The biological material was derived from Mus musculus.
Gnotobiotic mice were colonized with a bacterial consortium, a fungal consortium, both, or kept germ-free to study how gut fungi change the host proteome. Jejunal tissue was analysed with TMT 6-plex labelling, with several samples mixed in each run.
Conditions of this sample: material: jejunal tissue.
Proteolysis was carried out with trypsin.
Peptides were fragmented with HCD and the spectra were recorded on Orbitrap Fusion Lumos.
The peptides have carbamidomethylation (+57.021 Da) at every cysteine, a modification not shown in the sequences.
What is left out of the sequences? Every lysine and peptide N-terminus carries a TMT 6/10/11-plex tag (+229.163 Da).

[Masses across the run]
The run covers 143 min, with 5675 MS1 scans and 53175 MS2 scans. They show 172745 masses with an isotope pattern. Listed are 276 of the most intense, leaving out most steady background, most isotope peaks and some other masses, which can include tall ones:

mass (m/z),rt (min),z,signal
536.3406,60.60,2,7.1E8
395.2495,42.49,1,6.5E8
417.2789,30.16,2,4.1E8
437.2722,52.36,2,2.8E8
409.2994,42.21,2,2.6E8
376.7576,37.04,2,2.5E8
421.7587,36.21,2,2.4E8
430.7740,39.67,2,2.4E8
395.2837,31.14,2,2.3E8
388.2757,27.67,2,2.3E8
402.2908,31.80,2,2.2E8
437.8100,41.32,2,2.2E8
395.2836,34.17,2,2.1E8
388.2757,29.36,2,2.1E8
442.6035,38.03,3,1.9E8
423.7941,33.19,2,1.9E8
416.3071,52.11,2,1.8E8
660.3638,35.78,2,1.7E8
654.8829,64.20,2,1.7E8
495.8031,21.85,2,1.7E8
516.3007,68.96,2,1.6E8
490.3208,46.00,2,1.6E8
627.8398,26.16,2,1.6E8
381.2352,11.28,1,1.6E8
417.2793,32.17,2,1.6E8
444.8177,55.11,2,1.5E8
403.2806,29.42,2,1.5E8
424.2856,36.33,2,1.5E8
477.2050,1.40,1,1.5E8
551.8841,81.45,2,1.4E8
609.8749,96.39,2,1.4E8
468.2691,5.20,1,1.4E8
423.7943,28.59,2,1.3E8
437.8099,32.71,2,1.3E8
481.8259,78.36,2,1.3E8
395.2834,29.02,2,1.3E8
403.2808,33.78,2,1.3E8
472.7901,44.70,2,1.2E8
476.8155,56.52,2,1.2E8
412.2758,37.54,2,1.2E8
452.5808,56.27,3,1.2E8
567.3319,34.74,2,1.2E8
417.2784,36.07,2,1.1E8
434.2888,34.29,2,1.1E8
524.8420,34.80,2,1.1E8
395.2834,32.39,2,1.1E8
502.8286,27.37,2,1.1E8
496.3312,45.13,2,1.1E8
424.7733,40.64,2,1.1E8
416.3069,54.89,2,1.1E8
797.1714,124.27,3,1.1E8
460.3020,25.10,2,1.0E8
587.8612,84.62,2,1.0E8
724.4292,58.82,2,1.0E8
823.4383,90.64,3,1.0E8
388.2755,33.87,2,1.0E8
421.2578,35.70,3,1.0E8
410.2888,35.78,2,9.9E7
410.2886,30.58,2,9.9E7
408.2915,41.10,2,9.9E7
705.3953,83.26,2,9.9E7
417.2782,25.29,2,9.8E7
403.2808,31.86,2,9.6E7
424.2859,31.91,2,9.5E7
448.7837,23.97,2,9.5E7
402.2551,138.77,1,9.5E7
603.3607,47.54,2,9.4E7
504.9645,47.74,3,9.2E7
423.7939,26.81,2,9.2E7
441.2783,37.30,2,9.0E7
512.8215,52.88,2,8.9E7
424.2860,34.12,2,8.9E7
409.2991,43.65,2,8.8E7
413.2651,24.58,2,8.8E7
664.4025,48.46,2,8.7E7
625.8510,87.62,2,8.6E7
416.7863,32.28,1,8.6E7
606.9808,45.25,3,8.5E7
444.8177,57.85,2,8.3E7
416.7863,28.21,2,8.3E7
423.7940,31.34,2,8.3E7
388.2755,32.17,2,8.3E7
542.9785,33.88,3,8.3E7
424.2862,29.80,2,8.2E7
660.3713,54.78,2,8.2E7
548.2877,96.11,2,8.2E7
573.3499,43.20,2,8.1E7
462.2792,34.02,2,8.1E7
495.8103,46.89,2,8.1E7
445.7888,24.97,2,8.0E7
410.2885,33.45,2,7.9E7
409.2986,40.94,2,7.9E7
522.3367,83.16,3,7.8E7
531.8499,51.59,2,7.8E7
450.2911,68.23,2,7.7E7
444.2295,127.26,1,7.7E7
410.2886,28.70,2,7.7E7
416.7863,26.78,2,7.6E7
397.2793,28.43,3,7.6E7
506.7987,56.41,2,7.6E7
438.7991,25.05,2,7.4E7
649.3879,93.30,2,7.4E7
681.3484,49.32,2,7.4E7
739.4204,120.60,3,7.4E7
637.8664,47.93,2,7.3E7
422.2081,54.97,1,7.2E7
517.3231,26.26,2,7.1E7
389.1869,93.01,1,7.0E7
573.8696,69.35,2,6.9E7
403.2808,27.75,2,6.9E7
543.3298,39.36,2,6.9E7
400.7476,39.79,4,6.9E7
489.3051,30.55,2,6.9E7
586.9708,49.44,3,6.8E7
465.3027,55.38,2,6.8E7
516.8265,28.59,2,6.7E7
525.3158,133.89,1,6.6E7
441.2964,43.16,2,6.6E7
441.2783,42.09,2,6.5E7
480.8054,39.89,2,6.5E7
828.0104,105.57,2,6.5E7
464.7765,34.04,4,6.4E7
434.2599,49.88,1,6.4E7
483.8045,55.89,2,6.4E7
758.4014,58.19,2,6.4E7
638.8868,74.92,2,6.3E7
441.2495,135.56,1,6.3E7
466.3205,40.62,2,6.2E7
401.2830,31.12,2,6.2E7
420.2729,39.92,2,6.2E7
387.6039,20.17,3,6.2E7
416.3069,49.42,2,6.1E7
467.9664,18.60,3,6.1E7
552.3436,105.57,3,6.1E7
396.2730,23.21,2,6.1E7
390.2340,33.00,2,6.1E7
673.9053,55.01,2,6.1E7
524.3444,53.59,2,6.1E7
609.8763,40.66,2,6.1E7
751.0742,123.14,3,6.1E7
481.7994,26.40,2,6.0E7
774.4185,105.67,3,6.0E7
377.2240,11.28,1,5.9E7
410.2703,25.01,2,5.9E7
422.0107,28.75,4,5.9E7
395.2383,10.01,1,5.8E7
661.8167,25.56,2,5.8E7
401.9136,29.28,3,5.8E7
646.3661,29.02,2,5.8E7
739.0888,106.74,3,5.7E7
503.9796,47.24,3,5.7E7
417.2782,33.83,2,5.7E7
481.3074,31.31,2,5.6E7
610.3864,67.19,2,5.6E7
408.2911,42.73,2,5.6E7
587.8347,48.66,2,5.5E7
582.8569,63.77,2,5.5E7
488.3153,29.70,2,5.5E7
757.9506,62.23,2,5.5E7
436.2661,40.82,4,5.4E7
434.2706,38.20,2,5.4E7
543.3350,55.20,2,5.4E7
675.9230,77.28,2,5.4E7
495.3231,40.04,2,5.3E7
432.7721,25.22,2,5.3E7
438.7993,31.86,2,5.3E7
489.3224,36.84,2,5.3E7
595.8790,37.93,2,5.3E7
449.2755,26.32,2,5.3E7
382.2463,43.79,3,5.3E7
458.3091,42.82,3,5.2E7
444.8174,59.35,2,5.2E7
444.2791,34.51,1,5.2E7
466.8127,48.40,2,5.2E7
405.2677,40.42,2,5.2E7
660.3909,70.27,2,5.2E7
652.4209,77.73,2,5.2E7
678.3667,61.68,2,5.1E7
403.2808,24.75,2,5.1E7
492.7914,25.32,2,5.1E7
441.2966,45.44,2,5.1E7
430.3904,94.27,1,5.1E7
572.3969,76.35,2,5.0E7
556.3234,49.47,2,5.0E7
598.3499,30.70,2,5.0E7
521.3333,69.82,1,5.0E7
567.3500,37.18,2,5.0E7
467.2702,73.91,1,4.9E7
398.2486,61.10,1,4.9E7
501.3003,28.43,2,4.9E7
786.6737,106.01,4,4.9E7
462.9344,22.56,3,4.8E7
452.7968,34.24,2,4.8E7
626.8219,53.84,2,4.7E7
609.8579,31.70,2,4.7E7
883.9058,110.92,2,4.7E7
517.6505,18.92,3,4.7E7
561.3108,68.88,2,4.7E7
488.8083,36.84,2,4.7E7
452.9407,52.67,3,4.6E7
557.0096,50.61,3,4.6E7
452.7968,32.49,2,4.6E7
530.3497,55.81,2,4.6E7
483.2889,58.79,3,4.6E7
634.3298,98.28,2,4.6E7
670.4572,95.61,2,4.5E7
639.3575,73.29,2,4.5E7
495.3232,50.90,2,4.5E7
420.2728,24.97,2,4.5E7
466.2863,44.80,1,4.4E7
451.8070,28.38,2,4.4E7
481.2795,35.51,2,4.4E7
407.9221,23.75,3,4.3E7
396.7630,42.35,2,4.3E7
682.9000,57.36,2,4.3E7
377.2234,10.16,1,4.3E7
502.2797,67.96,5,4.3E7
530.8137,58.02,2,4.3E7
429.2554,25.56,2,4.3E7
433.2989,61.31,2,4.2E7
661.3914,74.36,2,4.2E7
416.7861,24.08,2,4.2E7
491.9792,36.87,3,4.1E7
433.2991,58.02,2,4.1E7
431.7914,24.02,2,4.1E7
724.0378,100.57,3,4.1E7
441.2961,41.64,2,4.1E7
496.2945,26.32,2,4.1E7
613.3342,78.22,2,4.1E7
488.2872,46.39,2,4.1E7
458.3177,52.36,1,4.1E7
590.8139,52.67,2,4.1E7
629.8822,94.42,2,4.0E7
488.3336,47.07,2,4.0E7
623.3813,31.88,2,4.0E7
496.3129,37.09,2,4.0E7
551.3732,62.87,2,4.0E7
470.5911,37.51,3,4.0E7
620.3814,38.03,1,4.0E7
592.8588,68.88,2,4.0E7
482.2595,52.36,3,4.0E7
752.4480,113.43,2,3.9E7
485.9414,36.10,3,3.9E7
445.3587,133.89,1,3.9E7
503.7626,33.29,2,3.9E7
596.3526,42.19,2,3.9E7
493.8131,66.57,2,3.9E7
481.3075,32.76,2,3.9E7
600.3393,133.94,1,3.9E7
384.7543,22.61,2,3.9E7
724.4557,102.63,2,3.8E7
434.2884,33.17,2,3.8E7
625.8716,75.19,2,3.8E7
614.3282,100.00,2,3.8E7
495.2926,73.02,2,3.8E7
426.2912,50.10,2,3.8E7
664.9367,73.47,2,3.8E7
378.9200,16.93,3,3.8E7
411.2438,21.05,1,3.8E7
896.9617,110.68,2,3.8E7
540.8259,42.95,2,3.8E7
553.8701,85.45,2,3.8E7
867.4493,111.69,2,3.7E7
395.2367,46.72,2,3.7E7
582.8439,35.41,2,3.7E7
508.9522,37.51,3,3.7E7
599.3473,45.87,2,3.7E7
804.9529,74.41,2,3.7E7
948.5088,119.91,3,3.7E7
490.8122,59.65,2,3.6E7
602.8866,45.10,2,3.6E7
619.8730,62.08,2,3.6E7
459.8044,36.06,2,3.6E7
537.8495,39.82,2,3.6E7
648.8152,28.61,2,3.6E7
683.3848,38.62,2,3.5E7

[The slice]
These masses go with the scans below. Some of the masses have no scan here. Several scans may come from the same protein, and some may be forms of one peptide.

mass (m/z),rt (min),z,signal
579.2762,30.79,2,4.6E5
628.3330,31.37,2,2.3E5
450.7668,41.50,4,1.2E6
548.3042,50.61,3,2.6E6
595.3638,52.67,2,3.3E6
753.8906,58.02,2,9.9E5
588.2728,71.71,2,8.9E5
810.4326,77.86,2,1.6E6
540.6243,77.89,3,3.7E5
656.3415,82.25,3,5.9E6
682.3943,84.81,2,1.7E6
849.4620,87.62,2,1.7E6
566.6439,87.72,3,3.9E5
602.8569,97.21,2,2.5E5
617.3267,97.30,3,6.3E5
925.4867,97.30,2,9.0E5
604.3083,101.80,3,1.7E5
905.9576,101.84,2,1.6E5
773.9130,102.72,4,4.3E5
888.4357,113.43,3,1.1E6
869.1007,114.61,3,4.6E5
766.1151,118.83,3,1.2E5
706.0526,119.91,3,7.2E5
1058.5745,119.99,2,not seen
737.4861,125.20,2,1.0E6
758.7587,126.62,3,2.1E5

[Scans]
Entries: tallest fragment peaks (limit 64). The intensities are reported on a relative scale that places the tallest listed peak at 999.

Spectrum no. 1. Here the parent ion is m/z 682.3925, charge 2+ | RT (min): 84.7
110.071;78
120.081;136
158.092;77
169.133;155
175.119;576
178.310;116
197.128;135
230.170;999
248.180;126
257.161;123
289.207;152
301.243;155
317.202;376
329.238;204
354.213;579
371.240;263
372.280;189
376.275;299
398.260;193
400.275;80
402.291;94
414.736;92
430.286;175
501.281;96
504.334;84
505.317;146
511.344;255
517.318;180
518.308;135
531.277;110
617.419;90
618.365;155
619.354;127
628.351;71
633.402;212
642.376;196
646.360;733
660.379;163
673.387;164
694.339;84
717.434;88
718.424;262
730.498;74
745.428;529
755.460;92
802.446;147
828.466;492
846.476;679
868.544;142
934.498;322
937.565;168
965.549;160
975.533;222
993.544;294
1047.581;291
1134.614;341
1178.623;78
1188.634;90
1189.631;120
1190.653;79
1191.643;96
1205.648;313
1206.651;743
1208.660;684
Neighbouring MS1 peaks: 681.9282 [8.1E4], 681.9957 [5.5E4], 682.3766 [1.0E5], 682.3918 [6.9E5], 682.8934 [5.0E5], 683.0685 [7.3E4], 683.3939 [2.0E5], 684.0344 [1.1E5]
Likeliest peptide: SLSEVTFPVR, 99%
Protein: a variant or close relative of Purine nucleoside phosphorylase (Pnp, P23492)
Peak identities: intact tag 230.170, b4 646.360, b6 846.476, y3-NH3 354.213, y1 175.119, b5 745.428, b6-H2O 828.466, b1 317.202, y8 934.498, b7 993.544, y9 1047.581, y3 371.240, y6 718.424, b7-H2O 975.533, b3 517.318, b2 430.286, precursor-H2O(2+) 673.387, a7 965.549, a4 618.365, int PV-CO 169.133, a1 289.207, immonium F 120.081, int PV 197.128, y4 518.308, y5 619.354, y2-NH3 257.161, y4-NH3 501.281, a2 402.291, a5 717.434, y1-NH3 158.092, b4-H2O 628.351

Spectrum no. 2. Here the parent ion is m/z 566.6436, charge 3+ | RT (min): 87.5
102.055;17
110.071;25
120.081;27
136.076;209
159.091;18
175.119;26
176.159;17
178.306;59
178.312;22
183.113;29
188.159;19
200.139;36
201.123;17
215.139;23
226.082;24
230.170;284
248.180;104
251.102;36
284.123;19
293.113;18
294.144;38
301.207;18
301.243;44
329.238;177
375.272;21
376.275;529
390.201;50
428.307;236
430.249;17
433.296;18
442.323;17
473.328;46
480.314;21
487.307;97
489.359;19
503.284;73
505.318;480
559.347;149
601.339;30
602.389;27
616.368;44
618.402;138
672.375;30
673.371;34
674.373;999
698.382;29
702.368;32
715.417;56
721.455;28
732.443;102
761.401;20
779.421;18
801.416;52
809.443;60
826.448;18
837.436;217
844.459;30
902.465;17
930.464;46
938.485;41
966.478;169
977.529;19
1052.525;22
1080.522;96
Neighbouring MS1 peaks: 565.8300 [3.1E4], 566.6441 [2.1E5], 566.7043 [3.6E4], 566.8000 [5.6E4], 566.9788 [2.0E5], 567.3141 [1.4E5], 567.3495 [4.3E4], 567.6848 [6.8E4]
Likeliest peptide: VVMDYENLEK, 99%
Protein: Purine nucleoside phosphorylase (Pnp, P23492)
Peak identities: b4 674.373, y1 376.275, y2 505.318, intact tag 230.170, b2 428.307, b5 837.436, immonium Y 136.076, b1 329.238, b6 966.478, b3 559.347, y3 618.402, y4 732.443, y2-H2O 487.307, b7 1080.522, a5 809.443, y4-NH3 715.417, a1 301.243, a6 938.485, y5-NH3 844.459, a7 1052.525, int YE 293.113, immonium E 102.055

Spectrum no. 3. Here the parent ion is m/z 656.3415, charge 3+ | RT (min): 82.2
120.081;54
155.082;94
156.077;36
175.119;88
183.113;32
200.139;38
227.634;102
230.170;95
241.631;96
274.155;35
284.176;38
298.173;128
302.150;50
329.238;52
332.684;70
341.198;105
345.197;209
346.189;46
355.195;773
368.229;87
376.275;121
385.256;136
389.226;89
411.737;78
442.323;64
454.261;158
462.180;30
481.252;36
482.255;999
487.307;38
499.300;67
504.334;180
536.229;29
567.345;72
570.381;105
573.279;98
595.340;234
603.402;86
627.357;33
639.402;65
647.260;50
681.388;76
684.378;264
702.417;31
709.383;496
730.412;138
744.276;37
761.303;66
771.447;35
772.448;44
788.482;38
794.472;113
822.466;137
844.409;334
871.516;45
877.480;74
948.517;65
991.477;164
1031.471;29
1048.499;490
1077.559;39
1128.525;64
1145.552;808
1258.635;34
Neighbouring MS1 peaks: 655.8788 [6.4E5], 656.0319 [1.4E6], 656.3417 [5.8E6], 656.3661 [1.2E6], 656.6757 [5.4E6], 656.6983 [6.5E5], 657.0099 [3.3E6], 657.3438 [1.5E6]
Likeliest peptide: DHINLPGFCGQNPLR, 99%
Protein: Purine nucleoside phosphorylase (Pnp, P23492)
Peak identities: b2 482.255, y10 1145.552, b4(2+) 355.195, b4 709.383, y9 1048.499, y7 844.409, y6 684.378, b3 595.340, b1 345.197, y8 991.477, a2 454.261, b5 822.466, y3 385.256, b3(2+) 298.173, a5 794.472, y10(2+) 573.279, b2(2+) 241.631, intact tag 230.170, int PG 155.082, y1 175.119, y3-NH3 368.229, b5(2+) 411.737, a4 681.388, a3 567.345, y4 499.300, y10-NH3 1128.525, immonium F 120.081, int PGF 302.150, int PGFCGQ 647.260, b4-H2O(2+) 346.189, y11 1258.635, y5 627.357, int PGFC 462.180, y9-NH3 1031.471

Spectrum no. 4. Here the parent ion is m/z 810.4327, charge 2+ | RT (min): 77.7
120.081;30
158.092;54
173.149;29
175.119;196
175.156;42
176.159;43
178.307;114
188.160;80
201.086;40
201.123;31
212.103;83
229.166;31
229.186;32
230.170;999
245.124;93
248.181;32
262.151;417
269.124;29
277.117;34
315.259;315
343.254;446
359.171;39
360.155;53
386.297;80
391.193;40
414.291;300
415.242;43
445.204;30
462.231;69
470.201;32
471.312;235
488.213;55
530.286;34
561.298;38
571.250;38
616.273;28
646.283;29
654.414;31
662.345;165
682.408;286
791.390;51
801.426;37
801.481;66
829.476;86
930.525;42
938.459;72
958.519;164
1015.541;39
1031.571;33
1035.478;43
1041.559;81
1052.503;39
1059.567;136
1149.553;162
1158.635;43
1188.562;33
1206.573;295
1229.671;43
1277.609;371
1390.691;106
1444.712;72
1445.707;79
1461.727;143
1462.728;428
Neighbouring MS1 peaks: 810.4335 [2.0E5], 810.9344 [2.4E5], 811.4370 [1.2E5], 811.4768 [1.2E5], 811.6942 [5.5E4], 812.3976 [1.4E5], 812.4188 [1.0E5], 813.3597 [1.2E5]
Likeliest peptide: LAGPNFETVAESR, 99%
Protein: Purine nucleoside phosphorylase (Pnp, P23492)
Peak identities: intact tag 230.170, b1 343.254, y2 262.151, y12 1277.609, a1 315.259, b2 414.291, y11 1206.573, b5 682.408, b3 471.312, y1 175.119, y6 662.345, b7 958.519, y10 1149.553, b8 1059.567, y2-NH3 245.124, b6 829.476, int PN 212.103, b8-H2O 1041.559, a2 386.297, y8 938.459, y4 462.231, a6 801.481, int PNFE 488.213, y1-NH3 158.092, y7 791.390, b9 1158.635, y9-NH3 1035.478, b10 1229.671, a7 930.525, y3 391.193, int AE 201.086, y9 1052.503, int PNF 359.171, y5 561.298, precursor-H2O(2+) 801.426, int FE 277.117, a8 1031.571, y11-H2O 1188.562, a5 654.414, int TV 201.123, y4-NH3 445.204, immonium F 120.081, int GPN 269.124

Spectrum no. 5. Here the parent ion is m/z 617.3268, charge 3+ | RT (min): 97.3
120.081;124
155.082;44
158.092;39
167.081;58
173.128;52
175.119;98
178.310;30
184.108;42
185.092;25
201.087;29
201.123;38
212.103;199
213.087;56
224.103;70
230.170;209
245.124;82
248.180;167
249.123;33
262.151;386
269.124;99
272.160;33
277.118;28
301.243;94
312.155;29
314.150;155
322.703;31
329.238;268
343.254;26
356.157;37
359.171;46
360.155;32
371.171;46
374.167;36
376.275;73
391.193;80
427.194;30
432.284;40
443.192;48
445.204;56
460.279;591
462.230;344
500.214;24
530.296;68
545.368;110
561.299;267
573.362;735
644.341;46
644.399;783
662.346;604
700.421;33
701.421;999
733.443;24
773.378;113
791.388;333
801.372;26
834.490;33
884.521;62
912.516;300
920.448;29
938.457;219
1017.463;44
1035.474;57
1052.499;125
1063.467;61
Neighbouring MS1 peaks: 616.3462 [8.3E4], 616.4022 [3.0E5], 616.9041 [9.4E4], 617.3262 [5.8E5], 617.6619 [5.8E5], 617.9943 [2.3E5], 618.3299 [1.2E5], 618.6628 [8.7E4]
Compared with scan 4, this peptide measures about 230.11 Da heavier. The peaks in common include that scan's y2, y3, y4, y5, y6, y7, y8 and y9. Moved by the same mass: that scan's b1 to 573.362 (b3 here), b2 to 644.399 (b4 here), b3 to 701.421 (b5 here), b5 to 912.516 (b7 here).
Likeliest peptide: VMLAGPNFETVAESR, 99%
Protein: Purine nucleoside phosphorylase (Pnp, P23492)
Peak identities: b5 701.421, b4 644.399, b3 573.362, y6 662.346, b2 460.279, y2 262.151, y4 462.230, y7 791.388, b7 912.516, b1 329.238, y5 561.299, y8 938.457, intact tag 230.170, int PN 212.103, y9 1052.499, immonium F 120.081, y7-H2O 773.378, a3 545.368, int GPN 269.124, y1 175.119, a1 301.243, y2-NH3 245.124, y3 391.193, a7 884.521, y9-NH3 1035.474, y4-NH3 445.204, int TV-CO 173.128, int PNF 359.171, y6-H2O 644.341, int GP 155.082, int PN-CO 184.108, a2 432.284, y1-NH3 158.092, int TV 201.123, y3-NH3 374.167, int TVA 272.160, int FE-CO 249.123, int AE 201.087, y8-H2O 920.448, int FE 277.118

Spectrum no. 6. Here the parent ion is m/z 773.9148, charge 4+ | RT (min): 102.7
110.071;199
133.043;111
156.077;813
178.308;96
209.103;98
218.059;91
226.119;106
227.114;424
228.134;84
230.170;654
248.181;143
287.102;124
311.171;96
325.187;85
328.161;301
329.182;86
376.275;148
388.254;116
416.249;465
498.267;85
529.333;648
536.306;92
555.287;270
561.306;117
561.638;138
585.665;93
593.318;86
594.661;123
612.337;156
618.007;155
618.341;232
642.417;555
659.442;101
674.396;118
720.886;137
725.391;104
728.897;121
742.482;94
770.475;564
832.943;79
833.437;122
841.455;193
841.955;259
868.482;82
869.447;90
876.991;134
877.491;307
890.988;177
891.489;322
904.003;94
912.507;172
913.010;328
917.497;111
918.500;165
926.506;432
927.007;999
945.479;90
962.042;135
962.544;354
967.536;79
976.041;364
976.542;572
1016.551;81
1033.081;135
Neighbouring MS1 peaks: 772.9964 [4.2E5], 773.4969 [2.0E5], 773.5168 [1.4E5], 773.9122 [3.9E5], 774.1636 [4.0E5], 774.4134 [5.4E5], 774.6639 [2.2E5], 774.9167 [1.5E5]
Likeliest peptide: WLLQHTEYRPQVAVICGSGLGGLTAH, 99%
Protein: Purine nucleoside phosphorylase (Pnp, P23492)
Peak identities: y1 156.077, intact tag 230.170, b2 529.333, b14(2+) iso1 976.542, b4 770.475, b3 642.417, b1 416.249, b13(2+) 926.506, y2 227.114, b14(2+) 976.041, b12(2+) iso1 891.489, y3 328.161, y6 555.287, b11(2+) iso1 841.955, b13(3+) iso1 618.341, immonium H 110.071, b11(2+) 841.455, b12(2+) 890.988, b13(3+) 618.007, b11(3+) iso1 561.638, b9(2+) 728.897, b11(3+) 561.306, a1 388.254, b13-H2O(2+) 917.497, immonium C(cam) 133.043, int PQ 226.119, y8 725.391, y2-H2O 209.103, a4 742.482, int CG 218.059, y10 869.447, int GGLT 329.182, int PQV 325.187, y5 498.267, int QV 228.134, b14-NH3(2+) 967.536, b11-NH3(2+) 832.943

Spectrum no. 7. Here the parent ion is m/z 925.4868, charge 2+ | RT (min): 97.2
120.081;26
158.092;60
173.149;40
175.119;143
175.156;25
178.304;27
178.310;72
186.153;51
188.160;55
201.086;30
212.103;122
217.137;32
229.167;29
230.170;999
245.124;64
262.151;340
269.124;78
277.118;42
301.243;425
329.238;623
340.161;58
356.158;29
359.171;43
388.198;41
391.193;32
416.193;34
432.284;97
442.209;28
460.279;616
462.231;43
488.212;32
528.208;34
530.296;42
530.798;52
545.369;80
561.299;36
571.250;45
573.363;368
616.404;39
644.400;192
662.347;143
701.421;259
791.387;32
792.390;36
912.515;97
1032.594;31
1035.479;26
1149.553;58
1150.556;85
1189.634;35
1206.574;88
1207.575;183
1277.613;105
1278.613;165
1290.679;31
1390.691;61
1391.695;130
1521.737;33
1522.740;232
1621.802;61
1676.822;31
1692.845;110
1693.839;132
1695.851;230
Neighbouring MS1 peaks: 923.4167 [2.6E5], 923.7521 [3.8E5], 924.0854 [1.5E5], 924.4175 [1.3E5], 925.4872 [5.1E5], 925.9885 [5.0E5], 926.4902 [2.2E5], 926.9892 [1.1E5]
Same neutral mass as scan 5, at another charge and at about the same time. Recurring here: scan 5's b7, y1, y2, y3, y4, y5, y6 and y7.
Likeliest peptide: VMLAGPNFETVAESR, 99%
Protein: Purine nucleoside phosphorylase (Pnp, P23492)
Peak identities: intact tag 230.170, b1 329.238, b2 460.279, a1 301.243, b3 573.363, y2 262.151, b5 701.421, b4 644.400, y1 175.119, y6 662.347, int PN 212.103, y12 1277.613, a2 432.284, b7 912.515, y11 1206.574, a3 545.369, int GPN 269.124, y2-NH3 245.124, y13 1390.691, y1-NH3 158.092, int AGPN 340.161, y10 1149.553, y4 462.231, int PNF 359.171, int FE 277.118, a4 616.404, y5 561.299, int GPNF 416.193, y14 1521.737, y3 391.193, y7 791.387, int PNFE 488.212, int AE 201.086, immonium F 120.081, y9-NH3 1035.479

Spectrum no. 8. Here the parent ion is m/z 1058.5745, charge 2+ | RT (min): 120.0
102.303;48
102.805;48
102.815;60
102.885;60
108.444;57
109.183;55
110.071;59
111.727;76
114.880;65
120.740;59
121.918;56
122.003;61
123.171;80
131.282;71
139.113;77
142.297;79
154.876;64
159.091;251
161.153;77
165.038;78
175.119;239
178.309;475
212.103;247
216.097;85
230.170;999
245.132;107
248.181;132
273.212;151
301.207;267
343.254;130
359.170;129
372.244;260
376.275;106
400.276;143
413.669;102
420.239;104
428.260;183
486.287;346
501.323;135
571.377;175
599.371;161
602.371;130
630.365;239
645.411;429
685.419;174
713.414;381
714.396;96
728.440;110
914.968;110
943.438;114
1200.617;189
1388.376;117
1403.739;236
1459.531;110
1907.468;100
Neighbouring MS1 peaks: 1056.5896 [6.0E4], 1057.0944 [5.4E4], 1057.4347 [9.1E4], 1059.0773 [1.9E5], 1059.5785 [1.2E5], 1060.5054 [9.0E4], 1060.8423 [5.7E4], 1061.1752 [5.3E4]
Likeliest peptide: AAGGLNPNFEVGDIMLIR, 90%
Protein: Purine nucleoside phosphorylase (Pnp, P23492)
Peak identities: intact tag 230.170, y5 645.411, b6 713.414, b4 486.287, b1 301.207, b2 372.244, y1 175.119, y12 1403.739, b10 1200.617, a5 571.377, a6 685.419, b5 599.371, a1 273.212, int PNF 359.170

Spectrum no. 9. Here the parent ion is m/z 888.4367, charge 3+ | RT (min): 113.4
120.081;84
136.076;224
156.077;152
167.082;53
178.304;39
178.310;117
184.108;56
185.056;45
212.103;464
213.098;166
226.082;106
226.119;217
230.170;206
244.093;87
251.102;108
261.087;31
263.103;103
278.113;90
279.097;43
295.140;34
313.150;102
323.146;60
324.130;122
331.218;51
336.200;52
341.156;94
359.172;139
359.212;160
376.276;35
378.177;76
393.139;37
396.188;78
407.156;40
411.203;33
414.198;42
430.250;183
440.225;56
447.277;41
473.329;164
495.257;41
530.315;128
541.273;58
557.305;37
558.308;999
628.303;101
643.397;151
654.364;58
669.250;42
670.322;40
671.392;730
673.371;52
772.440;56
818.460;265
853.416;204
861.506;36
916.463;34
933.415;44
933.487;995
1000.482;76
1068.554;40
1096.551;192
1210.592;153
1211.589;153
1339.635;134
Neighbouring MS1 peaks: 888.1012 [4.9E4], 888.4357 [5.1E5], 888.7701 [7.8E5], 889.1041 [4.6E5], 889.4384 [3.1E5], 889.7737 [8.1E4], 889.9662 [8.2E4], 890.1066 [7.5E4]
Likeliest peptide: EAQIFDYNEIPNFPQSTVQGH, 99%
Protein: Purine nucleoside phosphorylase (Pnp, P23492)
Peak identities: b3 558.308, b6 933.487, b4 671.392, y4-NH3(2+) 212.103, b5 818.460, immonium Y 136.076, int PQ 226.119, intact tag 230.170, y8 853.416, b7 1096.551, b2 430.250, y2 213.098, b1 359.212, y11 1211.589, b8 1210.592, y1 156.077, a4 643.397, int PNF 359.172, b9 1339.635, a3 530.315, y3-NH3 324.130, int DY-CO 251.102, int NE-H2O 226.082, int FD 263.103, int PQS 313.150, y6 628.303, y3 341.156, int YN 278.113, int NE 244.093, immonium F 120.081, y9 1000.482, y3-H2O 323.146, y5 541.273, b4-NH3 654.364, y4 440.225, a1 331.218, int DY 279.097, int PQST 414.198, int YNE 407.156, a7 1068.554, int DYN 393.139, int PQS-H2O 295.140, b6-NH3 916.463

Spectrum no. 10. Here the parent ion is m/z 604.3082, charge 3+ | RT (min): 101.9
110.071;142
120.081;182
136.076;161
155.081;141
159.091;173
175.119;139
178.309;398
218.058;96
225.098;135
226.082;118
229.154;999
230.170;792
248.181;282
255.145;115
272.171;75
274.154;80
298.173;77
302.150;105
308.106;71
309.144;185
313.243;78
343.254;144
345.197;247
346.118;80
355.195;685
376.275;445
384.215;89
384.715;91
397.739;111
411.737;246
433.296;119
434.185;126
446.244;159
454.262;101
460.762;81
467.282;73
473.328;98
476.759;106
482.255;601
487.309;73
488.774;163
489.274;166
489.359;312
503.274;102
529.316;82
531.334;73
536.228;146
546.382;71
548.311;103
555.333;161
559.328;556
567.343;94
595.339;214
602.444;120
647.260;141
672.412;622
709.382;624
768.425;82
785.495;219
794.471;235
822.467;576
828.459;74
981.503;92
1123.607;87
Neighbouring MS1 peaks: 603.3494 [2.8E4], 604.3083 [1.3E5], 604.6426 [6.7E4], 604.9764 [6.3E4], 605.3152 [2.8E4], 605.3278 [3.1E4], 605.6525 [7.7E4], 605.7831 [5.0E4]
Compared with scan 3, this peptide measures about 156.10 Da lighter. The peaks in common include scan 3's b1, b2, b3, b3(2+), b4, b4(2+), b5 and b5(2+). Moved by the same mass: that scan's y3 to 229.154 (y2 here).
Likeliest peptide: DHINLPGFCGQNPL, 99%
Protein: Purine nucleoside phosphorylase (Pnp, P23492)
Peak identities: y2 229.154, intact tag 230.170, b4(2+) 355.195, b4 709.382, b2 482.255, b5 822.467, b1 345.197, b5(2+) 411.737, a5 794.471, b3 595.339, immonium F 120.081, b7(2+) iso1 489.274, b7(2+) 488.774, immonium H 110.071, int PGFCGQ 647.260, int PGF 302.150, a2 454.262, a3 567.343, b8 1123.607, int CGQ 346.118, b3(2+) 298.173

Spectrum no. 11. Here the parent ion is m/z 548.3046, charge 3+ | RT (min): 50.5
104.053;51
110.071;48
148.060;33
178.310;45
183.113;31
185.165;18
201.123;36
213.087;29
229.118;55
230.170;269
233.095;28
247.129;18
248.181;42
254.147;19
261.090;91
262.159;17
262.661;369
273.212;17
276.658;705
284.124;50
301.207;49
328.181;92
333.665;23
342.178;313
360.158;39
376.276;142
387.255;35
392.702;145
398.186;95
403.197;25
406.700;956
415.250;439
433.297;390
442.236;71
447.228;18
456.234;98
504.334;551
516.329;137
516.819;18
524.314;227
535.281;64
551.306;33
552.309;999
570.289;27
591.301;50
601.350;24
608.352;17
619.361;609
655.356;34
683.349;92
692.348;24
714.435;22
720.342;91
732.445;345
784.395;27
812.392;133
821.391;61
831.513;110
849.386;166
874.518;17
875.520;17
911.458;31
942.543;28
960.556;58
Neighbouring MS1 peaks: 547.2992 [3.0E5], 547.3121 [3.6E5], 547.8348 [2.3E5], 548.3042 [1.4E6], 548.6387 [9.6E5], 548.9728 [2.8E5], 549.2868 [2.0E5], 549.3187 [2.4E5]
Likeliest peptide: ANHMEVLDAGK, 99%
Protein: Purine nucleoside phosphorylase (Pnp, P23492)
Peak identities: b3 552.309, b5(2+) 406.700, b3(2+) 276.658, y4 619.361, y3 504.334, b2 415.250, y2 433.297, y5 732.445, b4(2+) 342.178, intact tag 230.170, a3 524.314, y1 376.276, b5 812.392, y6 831.513, b6(2+) 456.234, b5-NH3(2+) 398.186, b4 683.349, int ME 261.090, b3-NH3 535.281, y7 960.556, int EV 229.118, immonium M 104.053, b1 301.207, immonium H 110.071, int MEV 360.158, int EV-CO 201.123, a2 387.255, a4 655.356, b6 911.458, int ME-CO 233.095, y7-H2O 942.543, a5 784.395, b8(2+) 570.289, y4-H2O 601.350, b4-NH3(2+) 333.665, y5-H2O 714.435, b6-H2O(2+) 447.228, a1 273.212

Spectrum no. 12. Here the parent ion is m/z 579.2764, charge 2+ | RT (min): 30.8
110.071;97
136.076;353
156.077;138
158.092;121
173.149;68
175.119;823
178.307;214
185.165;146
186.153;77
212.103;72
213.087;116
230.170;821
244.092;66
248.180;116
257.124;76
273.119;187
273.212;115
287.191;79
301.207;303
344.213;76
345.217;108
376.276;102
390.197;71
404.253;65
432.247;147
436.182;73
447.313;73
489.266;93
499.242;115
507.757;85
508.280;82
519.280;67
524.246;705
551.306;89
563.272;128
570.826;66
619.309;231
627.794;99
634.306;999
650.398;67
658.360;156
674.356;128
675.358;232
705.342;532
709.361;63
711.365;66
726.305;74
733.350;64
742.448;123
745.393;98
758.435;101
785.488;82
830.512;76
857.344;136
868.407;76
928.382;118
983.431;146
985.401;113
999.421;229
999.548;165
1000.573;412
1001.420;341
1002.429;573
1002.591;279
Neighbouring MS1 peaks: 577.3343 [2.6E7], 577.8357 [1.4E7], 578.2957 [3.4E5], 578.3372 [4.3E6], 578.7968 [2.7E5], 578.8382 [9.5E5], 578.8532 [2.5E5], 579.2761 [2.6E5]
Likeliest peptide: AMSDAYDR, 99%
Protein: Purine nucleoside phosphorylase (Pnp, P23492)
Peak identities: b4 634.306, y1 175.119, intact tag 230.170, y4 524.246, b5 705.342, immonium Y 136.076, b1 301.207, y2-NH3 273.119, b2 432.247, b7 983.431, y7 857.344, y1-NH3 158.092, a1 273.212, b6 868.407, y6 726.305, y3-NH3 436.182, b3 519.280, a2 404.253

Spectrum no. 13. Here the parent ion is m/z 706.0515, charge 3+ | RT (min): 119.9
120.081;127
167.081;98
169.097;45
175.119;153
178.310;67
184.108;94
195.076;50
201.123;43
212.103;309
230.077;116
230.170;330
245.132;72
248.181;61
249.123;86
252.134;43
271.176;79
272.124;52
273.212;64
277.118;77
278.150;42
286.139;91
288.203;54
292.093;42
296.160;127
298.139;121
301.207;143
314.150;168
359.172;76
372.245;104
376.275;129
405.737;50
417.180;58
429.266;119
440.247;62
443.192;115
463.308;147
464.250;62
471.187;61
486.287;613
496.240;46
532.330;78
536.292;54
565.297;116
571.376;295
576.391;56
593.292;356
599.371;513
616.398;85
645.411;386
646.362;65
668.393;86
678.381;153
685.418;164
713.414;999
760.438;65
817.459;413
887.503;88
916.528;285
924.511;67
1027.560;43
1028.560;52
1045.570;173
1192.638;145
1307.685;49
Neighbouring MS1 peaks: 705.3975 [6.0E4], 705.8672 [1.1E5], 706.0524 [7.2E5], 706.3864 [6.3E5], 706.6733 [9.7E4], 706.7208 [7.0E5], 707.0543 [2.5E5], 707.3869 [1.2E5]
Same neutral mass as scan 8, at another charge and at about the same time. Recurring here: scan 8's b1, b2, b4, b5, b6, y1 and y5.
Likeliest peptide: AAGGLNPNFEVGDIMLIR, 99%
Protein: Purine nucleoside phosphorylase (Pnp, P23492)
Peak identities: b6 713.414, b4 486.287, b5 599.371, y7 817.459, y5 645.411, intact tag 230.170, int NP 212.103, a5 571.376, y8 916.528, y9 1045.570, a6 685.418, y1 175.119, y10 1192.638, b1 301.207, immonium F 120.081, b3 429.266, b2 372.245, int NP-CO 184.108, int EVG 286.139, int FE-CO 249.123, y2-NH3 271.176, y4 532.330, int FE 277.118, int PNF 359.172, int IM 245.132, b8 924.511, y6 760.438, a1 273.212, int GDIM 417.180, y2 288.203, y9-H2O iso1 1028.560, int VGD 272.124, y9-H2O 1027.560

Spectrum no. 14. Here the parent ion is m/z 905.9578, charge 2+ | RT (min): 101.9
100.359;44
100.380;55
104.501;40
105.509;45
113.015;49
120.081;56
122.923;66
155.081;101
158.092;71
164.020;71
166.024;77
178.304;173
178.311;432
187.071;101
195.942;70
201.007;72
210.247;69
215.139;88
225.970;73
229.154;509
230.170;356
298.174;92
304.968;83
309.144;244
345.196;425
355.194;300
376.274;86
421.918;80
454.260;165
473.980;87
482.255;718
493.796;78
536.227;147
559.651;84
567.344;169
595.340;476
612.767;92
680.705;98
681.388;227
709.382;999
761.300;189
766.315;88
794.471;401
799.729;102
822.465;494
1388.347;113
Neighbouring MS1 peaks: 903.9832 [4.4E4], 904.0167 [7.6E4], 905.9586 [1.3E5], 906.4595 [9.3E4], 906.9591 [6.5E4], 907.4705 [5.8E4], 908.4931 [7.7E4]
The same neutral mass as scan 10, in a different charge state and at about the same time. Shared peaks include that scan's b1, b2, b3, b4, b5 and y2.
Likeliest peptide: DHINLPGFCGQNPL, 80%
Protein: Purine nucleoside phosphorylase (Pnp, P23492), if the peptide is right
Peak identities: b4 709.382, b2 482.255, y2 229.154, b5 822.465, b3 595.340, b1 345.196, a5 794.471, intact tag 230.170, a4 681.388, a3 567.344, a2 454.260, int PG 155.081, immonium F 120.081

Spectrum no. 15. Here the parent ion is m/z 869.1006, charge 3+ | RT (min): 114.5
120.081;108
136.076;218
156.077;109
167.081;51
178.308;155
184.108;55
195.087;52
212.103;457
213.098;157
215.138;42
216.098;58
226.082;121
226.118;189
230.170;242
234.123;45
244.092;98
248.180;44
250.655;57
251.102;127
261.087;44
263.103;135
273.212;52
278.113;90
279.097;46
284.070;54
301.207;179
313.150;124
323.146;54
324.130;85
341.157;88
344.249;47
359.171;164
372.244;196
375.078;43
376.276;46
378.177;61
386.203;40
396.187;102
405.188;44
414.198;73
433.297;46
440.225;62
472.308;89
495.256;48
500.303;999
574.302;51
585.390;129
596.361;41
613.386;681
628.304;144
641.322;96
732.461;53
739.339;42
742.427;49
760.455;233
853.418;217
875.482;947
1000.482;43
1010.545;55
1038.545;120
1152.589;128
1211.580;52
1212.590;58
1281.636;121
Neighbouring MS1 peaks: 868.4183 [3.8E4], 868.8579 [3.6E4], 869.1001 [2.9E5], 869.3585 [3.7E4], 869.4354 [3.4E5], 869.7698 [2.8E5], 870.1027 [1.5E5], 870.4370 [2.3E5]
Likeliest peptide: AAQIFDYNEIPNFPQSTVQGH, 99%
Protein: a variant or close relative of Purine nucleoside phosphorylase (Pnp, P23492)
Peak identities: b3 500.303, b6 875.482, b4 613.386, y4-NH3(2+) 212.103, intact tag 230.170, b5 760.455, immonium Y 136.076, y8 853.418, b2 372.244, int PQ 226.118, b1 301.207, int PNF 359.171, y2 213.098, y6 628.304, int FD 263.103, a4 585.390, b8 1152.589, int DY-CO 251.102, int PQS 313.150, int NE-H2O 226.082, b9 1281.636, b7 1038.545, y1 156.077, immonium F 120.081, int NE 244.092, int PQSTVQ 641.322, int YN 278.113, a3 472.308, y3 341.157, y3-NH3 324.130, int PQST 414.198, y4 440.225, int QS 216.098, y11 iso1 1212.590, a7 1010.545, y3-H2O 323.146, a5 732.461, y11 1211.580, a1 273.212, y2-H2O 195.087, a2 344.249, int DY 279.097, y9 1000.482, y7-NH3 739.339, b4-NH3 596.361, int TVQG 386.203

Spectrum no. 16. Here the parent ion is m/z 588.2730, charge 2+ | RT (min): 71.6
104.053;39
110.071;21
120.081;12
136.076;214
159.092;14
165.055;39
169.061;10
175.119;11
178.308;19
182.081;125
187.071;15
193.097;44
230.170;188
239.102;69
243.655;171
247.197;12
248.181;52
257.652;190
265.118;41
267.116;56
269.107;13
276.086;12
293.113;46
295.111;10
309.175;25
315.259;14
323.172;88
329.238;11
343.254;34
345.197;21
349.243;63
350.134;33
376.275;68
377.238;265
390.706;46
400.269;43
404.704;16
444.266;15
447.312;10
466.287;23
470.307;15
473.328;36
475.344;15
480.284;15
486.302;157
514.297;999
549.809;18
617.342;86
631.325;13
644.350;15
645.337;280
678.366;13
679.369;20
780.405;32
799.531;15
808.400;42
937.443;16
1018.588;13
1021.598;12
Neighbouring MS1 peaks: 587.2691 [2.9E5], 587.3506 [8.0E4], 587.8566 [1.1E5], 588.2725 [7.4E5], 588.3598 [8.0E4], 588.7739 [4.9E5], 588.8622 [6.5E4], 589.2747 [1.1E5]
Likeliest peptide: FHMYEGY, 98%
Protein: Purine nucleoside phosphorylase (Pnp, P23492)
Peak identities: b2 514.297, b3 645.337, b1 377.238, immonium Y 136.076, intact tag 230.170, a2 486.302, y1 182.081, a3 617.342, y2 239.102, a1 349.243, int MY-CO 267.116, int YE 293.113, b4 808.400, int YE-CO 265.118, immonium M 104.053, y3-H2O 350.134, a4 780.405, immonium H 110.071, b5 937.443, b4(2+) 404.704, int EG 187.071, int HM 269.107, immonium F 120.081, int MY 295.111, int EG-H2O 169.061

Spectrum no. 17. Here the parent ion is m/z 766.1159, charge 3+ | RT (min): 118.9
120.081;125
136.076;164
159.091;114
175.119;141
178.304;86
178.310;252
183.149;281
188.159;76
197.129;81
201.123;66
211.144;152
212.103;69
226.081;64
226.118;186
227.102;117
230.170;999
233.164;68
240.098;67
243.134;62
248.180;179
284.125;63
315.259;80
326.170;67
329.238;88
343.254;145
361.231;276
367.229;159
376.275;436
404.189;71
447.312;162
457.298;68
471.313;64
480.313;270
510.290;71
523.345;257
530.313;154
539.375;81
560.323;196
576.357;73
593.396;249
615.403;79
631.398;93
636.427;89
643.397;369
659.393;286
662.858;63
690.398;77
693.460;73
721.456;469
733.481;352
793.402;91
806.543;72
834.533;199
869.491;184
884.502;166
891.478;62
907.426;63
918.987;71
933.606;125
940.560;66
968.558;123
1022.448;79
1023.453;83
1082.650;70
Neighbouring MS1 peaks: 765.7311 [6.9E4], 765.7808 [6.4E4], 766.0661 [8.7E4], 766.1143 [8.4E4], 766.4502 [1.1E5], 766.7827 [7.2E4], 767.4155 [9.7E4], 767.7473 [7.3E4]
Likeliest peptide: HLLQIVQQDMQPLFK, 99%
Protein: Exocyst complex component 3-like protein 4 (Exoc3l4, Q6DIA2)
Peak identities: intact tag 230.170, b4 721.456, y1 376.275, y4 733.481, b4(2+) 361.231, b2 480.313, y2 523.345, b3 593.396, b5 834.533, b1 367.229, b6 933.606, immonium F 120.081, y3 636.427, a4 693.460, a5 806.543

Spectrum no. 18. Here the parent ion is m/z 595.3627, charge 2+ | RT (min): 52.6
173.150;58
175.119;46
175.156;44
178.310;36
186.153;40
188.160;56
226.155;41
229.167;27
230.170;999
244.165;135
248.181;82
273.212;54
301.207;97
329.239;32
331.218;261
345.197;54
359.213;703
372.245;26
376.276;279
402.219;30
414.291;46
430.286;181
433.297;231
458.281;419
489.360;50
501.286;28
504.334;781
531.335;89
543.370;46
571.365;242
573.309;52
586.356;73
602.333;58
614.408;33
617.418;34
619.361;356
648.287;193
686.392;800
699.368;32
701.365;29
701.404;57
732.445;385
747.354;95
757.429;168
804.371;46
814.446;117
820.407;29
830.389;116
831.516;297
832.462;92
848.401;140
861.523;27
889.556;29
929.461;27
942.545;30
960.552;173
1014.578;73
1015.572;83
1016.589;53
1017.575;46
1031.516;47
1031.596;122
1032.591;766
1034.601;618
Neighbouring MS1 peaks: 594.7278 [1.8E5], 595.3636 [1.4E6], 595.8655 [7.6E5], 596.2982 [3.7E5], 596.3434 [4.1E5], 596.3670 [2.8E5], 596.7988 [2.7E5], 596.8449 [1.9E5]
Relative to scan 11, the neutral mass is about 453.18 Da lighter. The peaks in common include scan 11's y1, y2, y3, y4, y5 and y6. Moved by the same mass: that scan's b5 to 359.213 (b1 here), b6 to 458.281 (b2 here).
Likeliest peptide: EVLDAGK, 99%
Protein: Purine nucleoside phosphorylase (Pnp, P23492)
Peak identities: intact tag 230.170, b4 686.392, y3 504.334, b1 359.213, b2 458.281, y5 732.445, y4 619.361, y6 831.516, y1 376.276, a1 331.218, b3 571.365, y2 433.297, a2 430.286, b5 757.429, b6 814.446, precursor-H2O(2+) 586.356, y4-NH3 602.333, a3 543.370

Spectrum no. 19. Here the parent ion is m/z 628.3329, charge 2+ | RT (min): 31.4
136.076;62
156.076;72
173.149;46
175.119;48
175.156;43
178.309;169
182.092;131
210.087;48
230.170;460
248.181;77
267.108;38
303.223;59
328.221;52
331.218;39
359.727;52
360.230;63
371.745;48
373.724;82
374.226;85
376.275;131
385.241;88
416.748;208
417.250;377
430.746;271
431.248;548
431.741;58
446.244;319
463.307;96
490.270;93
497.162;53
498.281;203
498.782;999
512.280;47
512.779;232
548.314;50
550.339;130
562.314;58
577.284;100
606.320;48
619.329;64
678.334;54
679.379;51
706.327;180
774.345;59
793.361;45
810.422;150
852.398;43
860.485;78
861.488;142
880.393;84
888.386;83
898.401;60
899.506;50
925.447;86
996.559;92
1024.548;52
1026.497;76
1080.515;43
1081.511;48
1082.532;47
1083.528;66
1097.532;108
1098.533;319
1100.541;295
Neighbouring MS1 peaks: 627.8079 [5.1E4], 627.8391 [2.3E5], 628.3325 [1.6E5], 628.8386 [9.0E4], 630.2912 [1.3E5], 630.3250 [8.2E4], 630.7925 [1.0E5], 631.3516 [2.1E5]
Likeliest peptide: TDMESSK, 99%
Protein: Guanylate kinase (Guk1, Q64520)
Peak identities: intact tag 230.170, b2 446.244, b4 706.327, y5 810.422, y1 376.275, y3 550.339, b3 577.284, y2 463.307, y6 925.447, b6 880.393, precursor-H2O(2+) 619.329, a1 303.223, a4 678.334, y4 679.379, b5 793.361, a6 852.398, b1 331.218

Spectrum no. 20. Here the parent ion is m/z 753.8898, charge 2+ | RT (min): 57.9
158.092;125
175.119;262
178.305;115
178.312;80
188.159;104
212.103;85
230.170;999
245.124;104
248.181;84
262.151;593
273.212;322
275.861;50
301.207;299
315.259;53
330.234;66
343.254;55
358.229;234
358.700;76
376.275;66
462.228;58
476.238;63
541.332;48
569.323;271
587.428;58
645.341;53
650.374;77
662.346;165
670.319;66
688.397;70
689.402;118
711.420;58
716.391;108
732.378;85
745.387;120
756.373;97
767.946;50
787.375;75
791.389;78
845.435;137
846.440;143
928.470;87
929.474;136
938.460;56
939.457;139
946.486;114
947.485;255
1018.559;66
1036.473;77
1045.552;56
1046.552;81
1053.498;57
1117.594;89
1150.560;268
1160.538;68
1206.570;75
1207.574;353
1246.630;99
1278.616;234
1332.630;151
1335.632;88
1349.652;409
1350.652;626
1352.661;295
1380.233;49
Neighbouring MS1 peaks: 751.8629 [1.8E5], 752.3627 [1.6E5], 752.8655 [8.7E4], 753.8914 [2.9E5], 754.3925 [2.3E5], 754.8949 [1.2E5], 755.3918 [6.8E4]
Relative to scan 4, the neutral mass is about 113.09 Da lighter. Recurring here: scan 4's y1, y2, y4, y6, y7, y8 and y11. Moved by the same mass: that scan's b2 to 301.207 (b1 here), b3 to 358.229 (b2 here), b5 to 569.323 (b4 here), b6 to 716.391 (b5 here), b7 to 845.435 (b6 here).
Likeliest peptide: AGPNFETVAESR, 99%
Protein: Purine nucleoside phosphorylase (Pnp, P23492)
Peak identities: intact tag 230.170, y2 262.151, a1 273.212, b1 301.207, b4 569.323, y1 175.119, b2 358.229, y6 662.346, b6 iso1 846.440, b6 845.435, y1-NH3 158.092, b7 946.486, b5 716.391, y2-NH3 245.124, b7-H2O 928.470, y7 791.389, y11 1206.570, a5 688.397, a2 330.234, y4 462.228, b8 1045.552, y8 938.460, a4 541.332

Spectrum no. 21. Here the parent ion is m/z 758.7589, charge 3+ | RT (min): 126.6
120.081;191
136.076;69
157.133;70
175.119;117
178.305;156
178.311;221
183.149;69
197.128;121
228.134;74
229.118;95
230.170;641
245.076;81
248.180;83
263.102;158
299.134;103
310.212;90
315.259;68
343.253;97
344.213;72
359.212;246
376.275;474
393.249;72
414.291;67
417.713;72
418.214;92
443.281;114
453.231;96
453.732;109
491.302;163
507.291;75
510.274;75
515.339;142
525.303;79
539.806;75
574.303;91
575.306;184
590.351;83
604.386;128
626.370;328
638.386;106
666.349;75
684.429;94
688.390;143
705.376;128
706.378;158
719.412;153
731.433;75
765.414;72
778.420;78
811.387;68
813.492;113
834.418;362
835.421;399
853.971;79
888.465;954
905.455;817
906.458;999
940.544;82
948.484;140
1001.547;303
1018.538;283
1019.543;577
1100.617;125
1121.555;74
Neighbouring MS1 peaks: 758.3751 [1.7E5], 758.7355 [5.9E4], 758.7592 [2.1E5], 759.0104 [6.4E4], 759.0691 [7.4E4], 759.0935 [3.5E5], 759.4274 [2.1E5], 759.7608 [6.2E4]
Likeliest peptide: EPGLFDLVIINDDLDK, 99%
Protein: Guanylate kinase (Guk1, Q64520)
Peak identities: b6 888.465, intact tag 230.170, y1 376.275, b4 626.370, b7 1001.547, b1 359.212, immonium F 120.081, y2 491.302, y4 719.412, y6 948.484, y3 604.386, b8 1100.617

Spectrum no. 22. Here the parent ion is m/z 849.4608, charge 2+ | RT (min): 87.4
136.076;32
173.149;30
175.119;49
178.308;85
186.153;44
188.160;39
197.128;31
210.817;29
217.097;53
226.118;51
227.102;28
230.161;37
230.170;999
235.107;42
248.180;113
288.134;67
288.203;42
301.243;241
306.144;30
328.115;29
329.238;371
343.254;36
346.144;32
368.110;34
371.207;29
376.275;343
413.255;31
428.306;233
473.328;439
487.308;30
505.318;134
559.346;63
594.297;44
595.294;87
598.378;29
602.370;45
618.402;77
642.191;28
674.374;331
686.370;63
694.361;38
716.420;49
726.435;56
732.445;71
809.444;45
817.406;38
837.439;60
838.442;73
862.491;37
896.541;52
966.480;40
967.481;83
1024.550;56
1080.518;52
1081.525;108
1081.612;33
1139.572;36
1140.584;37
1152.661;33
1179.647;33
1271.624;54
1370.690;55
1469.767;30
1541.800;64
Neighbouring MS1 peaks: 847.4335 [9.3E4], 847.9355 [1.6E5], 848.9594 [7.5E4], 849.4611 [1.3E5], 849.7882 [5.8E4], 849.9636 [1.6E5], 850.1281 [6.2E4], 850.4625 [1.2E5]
The same neutral mass as scan 2, in a different charge state and at about the same time. The peaks in common include that scan's b4, b5, b6, b7, y1, y2, y3 and y4.
Likeliest peptide: VVMDYENLEK, 99%
Protein: Purine nucleoside phosphorylase (Pnp, P23492)
Peak identities: intact tag 230.170, b1 329.238, y1 376.275, b4 674.374, a1 301.243, b2 428.306, y2 505.318, y3 618.402, y4 732.445, b3 559.346, b5 837.439, y6 1024.550, b7 1080.518, a5 809.444, b6 966.480, y7 iso1 1140.584, y7 1139.572, immonium Y 136.076, int VMD 346.144, y2-H2O 487.308

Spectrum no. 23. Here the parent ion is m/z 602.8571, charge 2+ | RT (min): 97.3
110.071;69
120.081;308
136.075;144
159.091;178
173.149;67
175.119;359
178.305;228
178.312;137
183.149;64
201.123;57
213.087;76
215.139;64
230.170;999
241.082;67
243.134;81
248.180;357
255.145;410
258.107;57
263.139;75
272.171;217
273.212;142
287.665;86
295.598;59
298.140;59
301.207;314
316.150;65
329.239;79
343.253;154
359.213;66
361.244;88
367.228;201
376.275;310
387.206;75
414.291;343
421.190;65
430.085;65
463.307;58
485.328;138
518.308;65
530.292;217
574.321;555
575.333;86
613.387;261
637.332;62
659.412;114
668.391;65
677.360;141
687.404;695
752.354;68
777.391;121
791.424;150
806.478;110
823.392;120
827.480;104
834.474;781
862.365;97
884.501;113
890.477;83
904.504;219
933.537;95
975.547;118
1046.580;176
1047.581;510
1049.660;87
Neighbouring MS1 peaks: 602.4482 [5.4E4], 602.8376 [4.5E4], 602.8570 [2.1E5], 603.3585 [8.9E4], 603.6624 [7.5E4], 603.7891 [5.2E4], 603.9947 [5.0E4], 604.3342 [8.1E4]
Likeliest peptide: ALCLFVPR, 99%
Protein: Exocyst complex component 3-like protein 4 (Exoc3l4, Q6DIA2)
Peak identities: intact tag 230.170, b5 834.474, b4 687.404, b3 574.321, y2-NH3 255.145, y1 175.119, b2 414.291, b1 301.207, immonium F 120.081, y7 904.504, y2 272.171, y6 791.424, a1 273.212, a4 659.412, a5 806.478, b6 933.537, int LCL 387.206, int CLF 421.190, y4 518.308

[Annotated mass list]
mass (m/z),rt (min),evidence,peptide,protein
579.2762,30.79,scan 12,AMSDAYDR,Pnp
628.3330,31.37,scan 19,TDMESSK,Guk1
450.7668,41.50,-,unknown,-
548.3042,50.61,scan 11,ANHMEVLDAGK,Pnp
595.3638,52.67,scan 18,EVLDAGK,Pnp
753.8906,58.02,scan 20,AGPNFETVAESR,Pnp
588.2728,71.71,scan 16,FHMYEGY,Pnp
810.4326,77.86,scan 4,LAGPNFETVAESR,Pnp
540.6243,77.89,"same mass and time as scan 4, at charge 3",LAGPNFETVAESR,Pnp
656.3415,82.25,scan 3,DHINLPGFCGQNPLR,Pnp
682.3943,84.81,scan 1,SLSEVTFPVR,a variant or close relative of Pnp
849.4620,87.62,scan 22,VVMDYENLEK,Pnp
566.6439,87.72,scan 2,VVMDYENLEK,Pnp
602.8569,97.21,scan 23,ALCLFVPR,Exoc3l4
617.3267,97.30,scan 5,VMLAGPNFETVAESR,Pnp
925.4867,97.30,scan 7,VMLAGPNFETVAESR,Pnp
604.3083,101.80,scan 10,DHINLPGFCGQNPL,Pnp
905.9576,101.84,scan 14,DHINLPGFCGQNPL (uncertain),"Pnp, if the peptide is right"
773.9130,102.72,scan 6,WLLQHTEYRPQVAVICGSGLGGLTAH,Pnp
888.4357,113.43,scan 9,EAQIFDYNEIPNFPQSTVQGH,Pnp
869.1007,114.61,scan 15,AAQIFDYNEIPNFPQSTVQGH,a variant or close relative of Pnp
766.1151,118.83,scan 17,HLLQIVQQDMQPLFK,Exoc3l4
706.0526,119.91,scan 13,AAGGLNPNFEVGDIMLIR,Pnp
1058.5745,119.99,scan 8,AAGGLNPNFEVGDIMLIR,Pnp
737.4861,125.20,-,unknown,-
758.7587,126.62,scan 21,EPGLFDLVIINDDLDK,Guk1

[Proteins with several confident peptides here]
- Scans 1, 2, 3, 4, 5, 6, 7, 8, 9, 10, 11, 12, 13, 15, 16, 18, 20 and 22: 15 peptides of Purine nucleoside phosphorylase (Pnp, P23492) or of its close relatives. Scan 14 may belong here too.
- Scans 17 and 23: 2 peptides of Exocyst complex component 3-like protein 4 (Exoc3l4, Q6DIA2). These scans cover residues 457-464 and 519-533 of its 721 residues.
- Scans 19 and 21: 2 peptides of Guanylate kinase (Guk1, Q64520). These scans cover residues 154-176 of its 198 residues.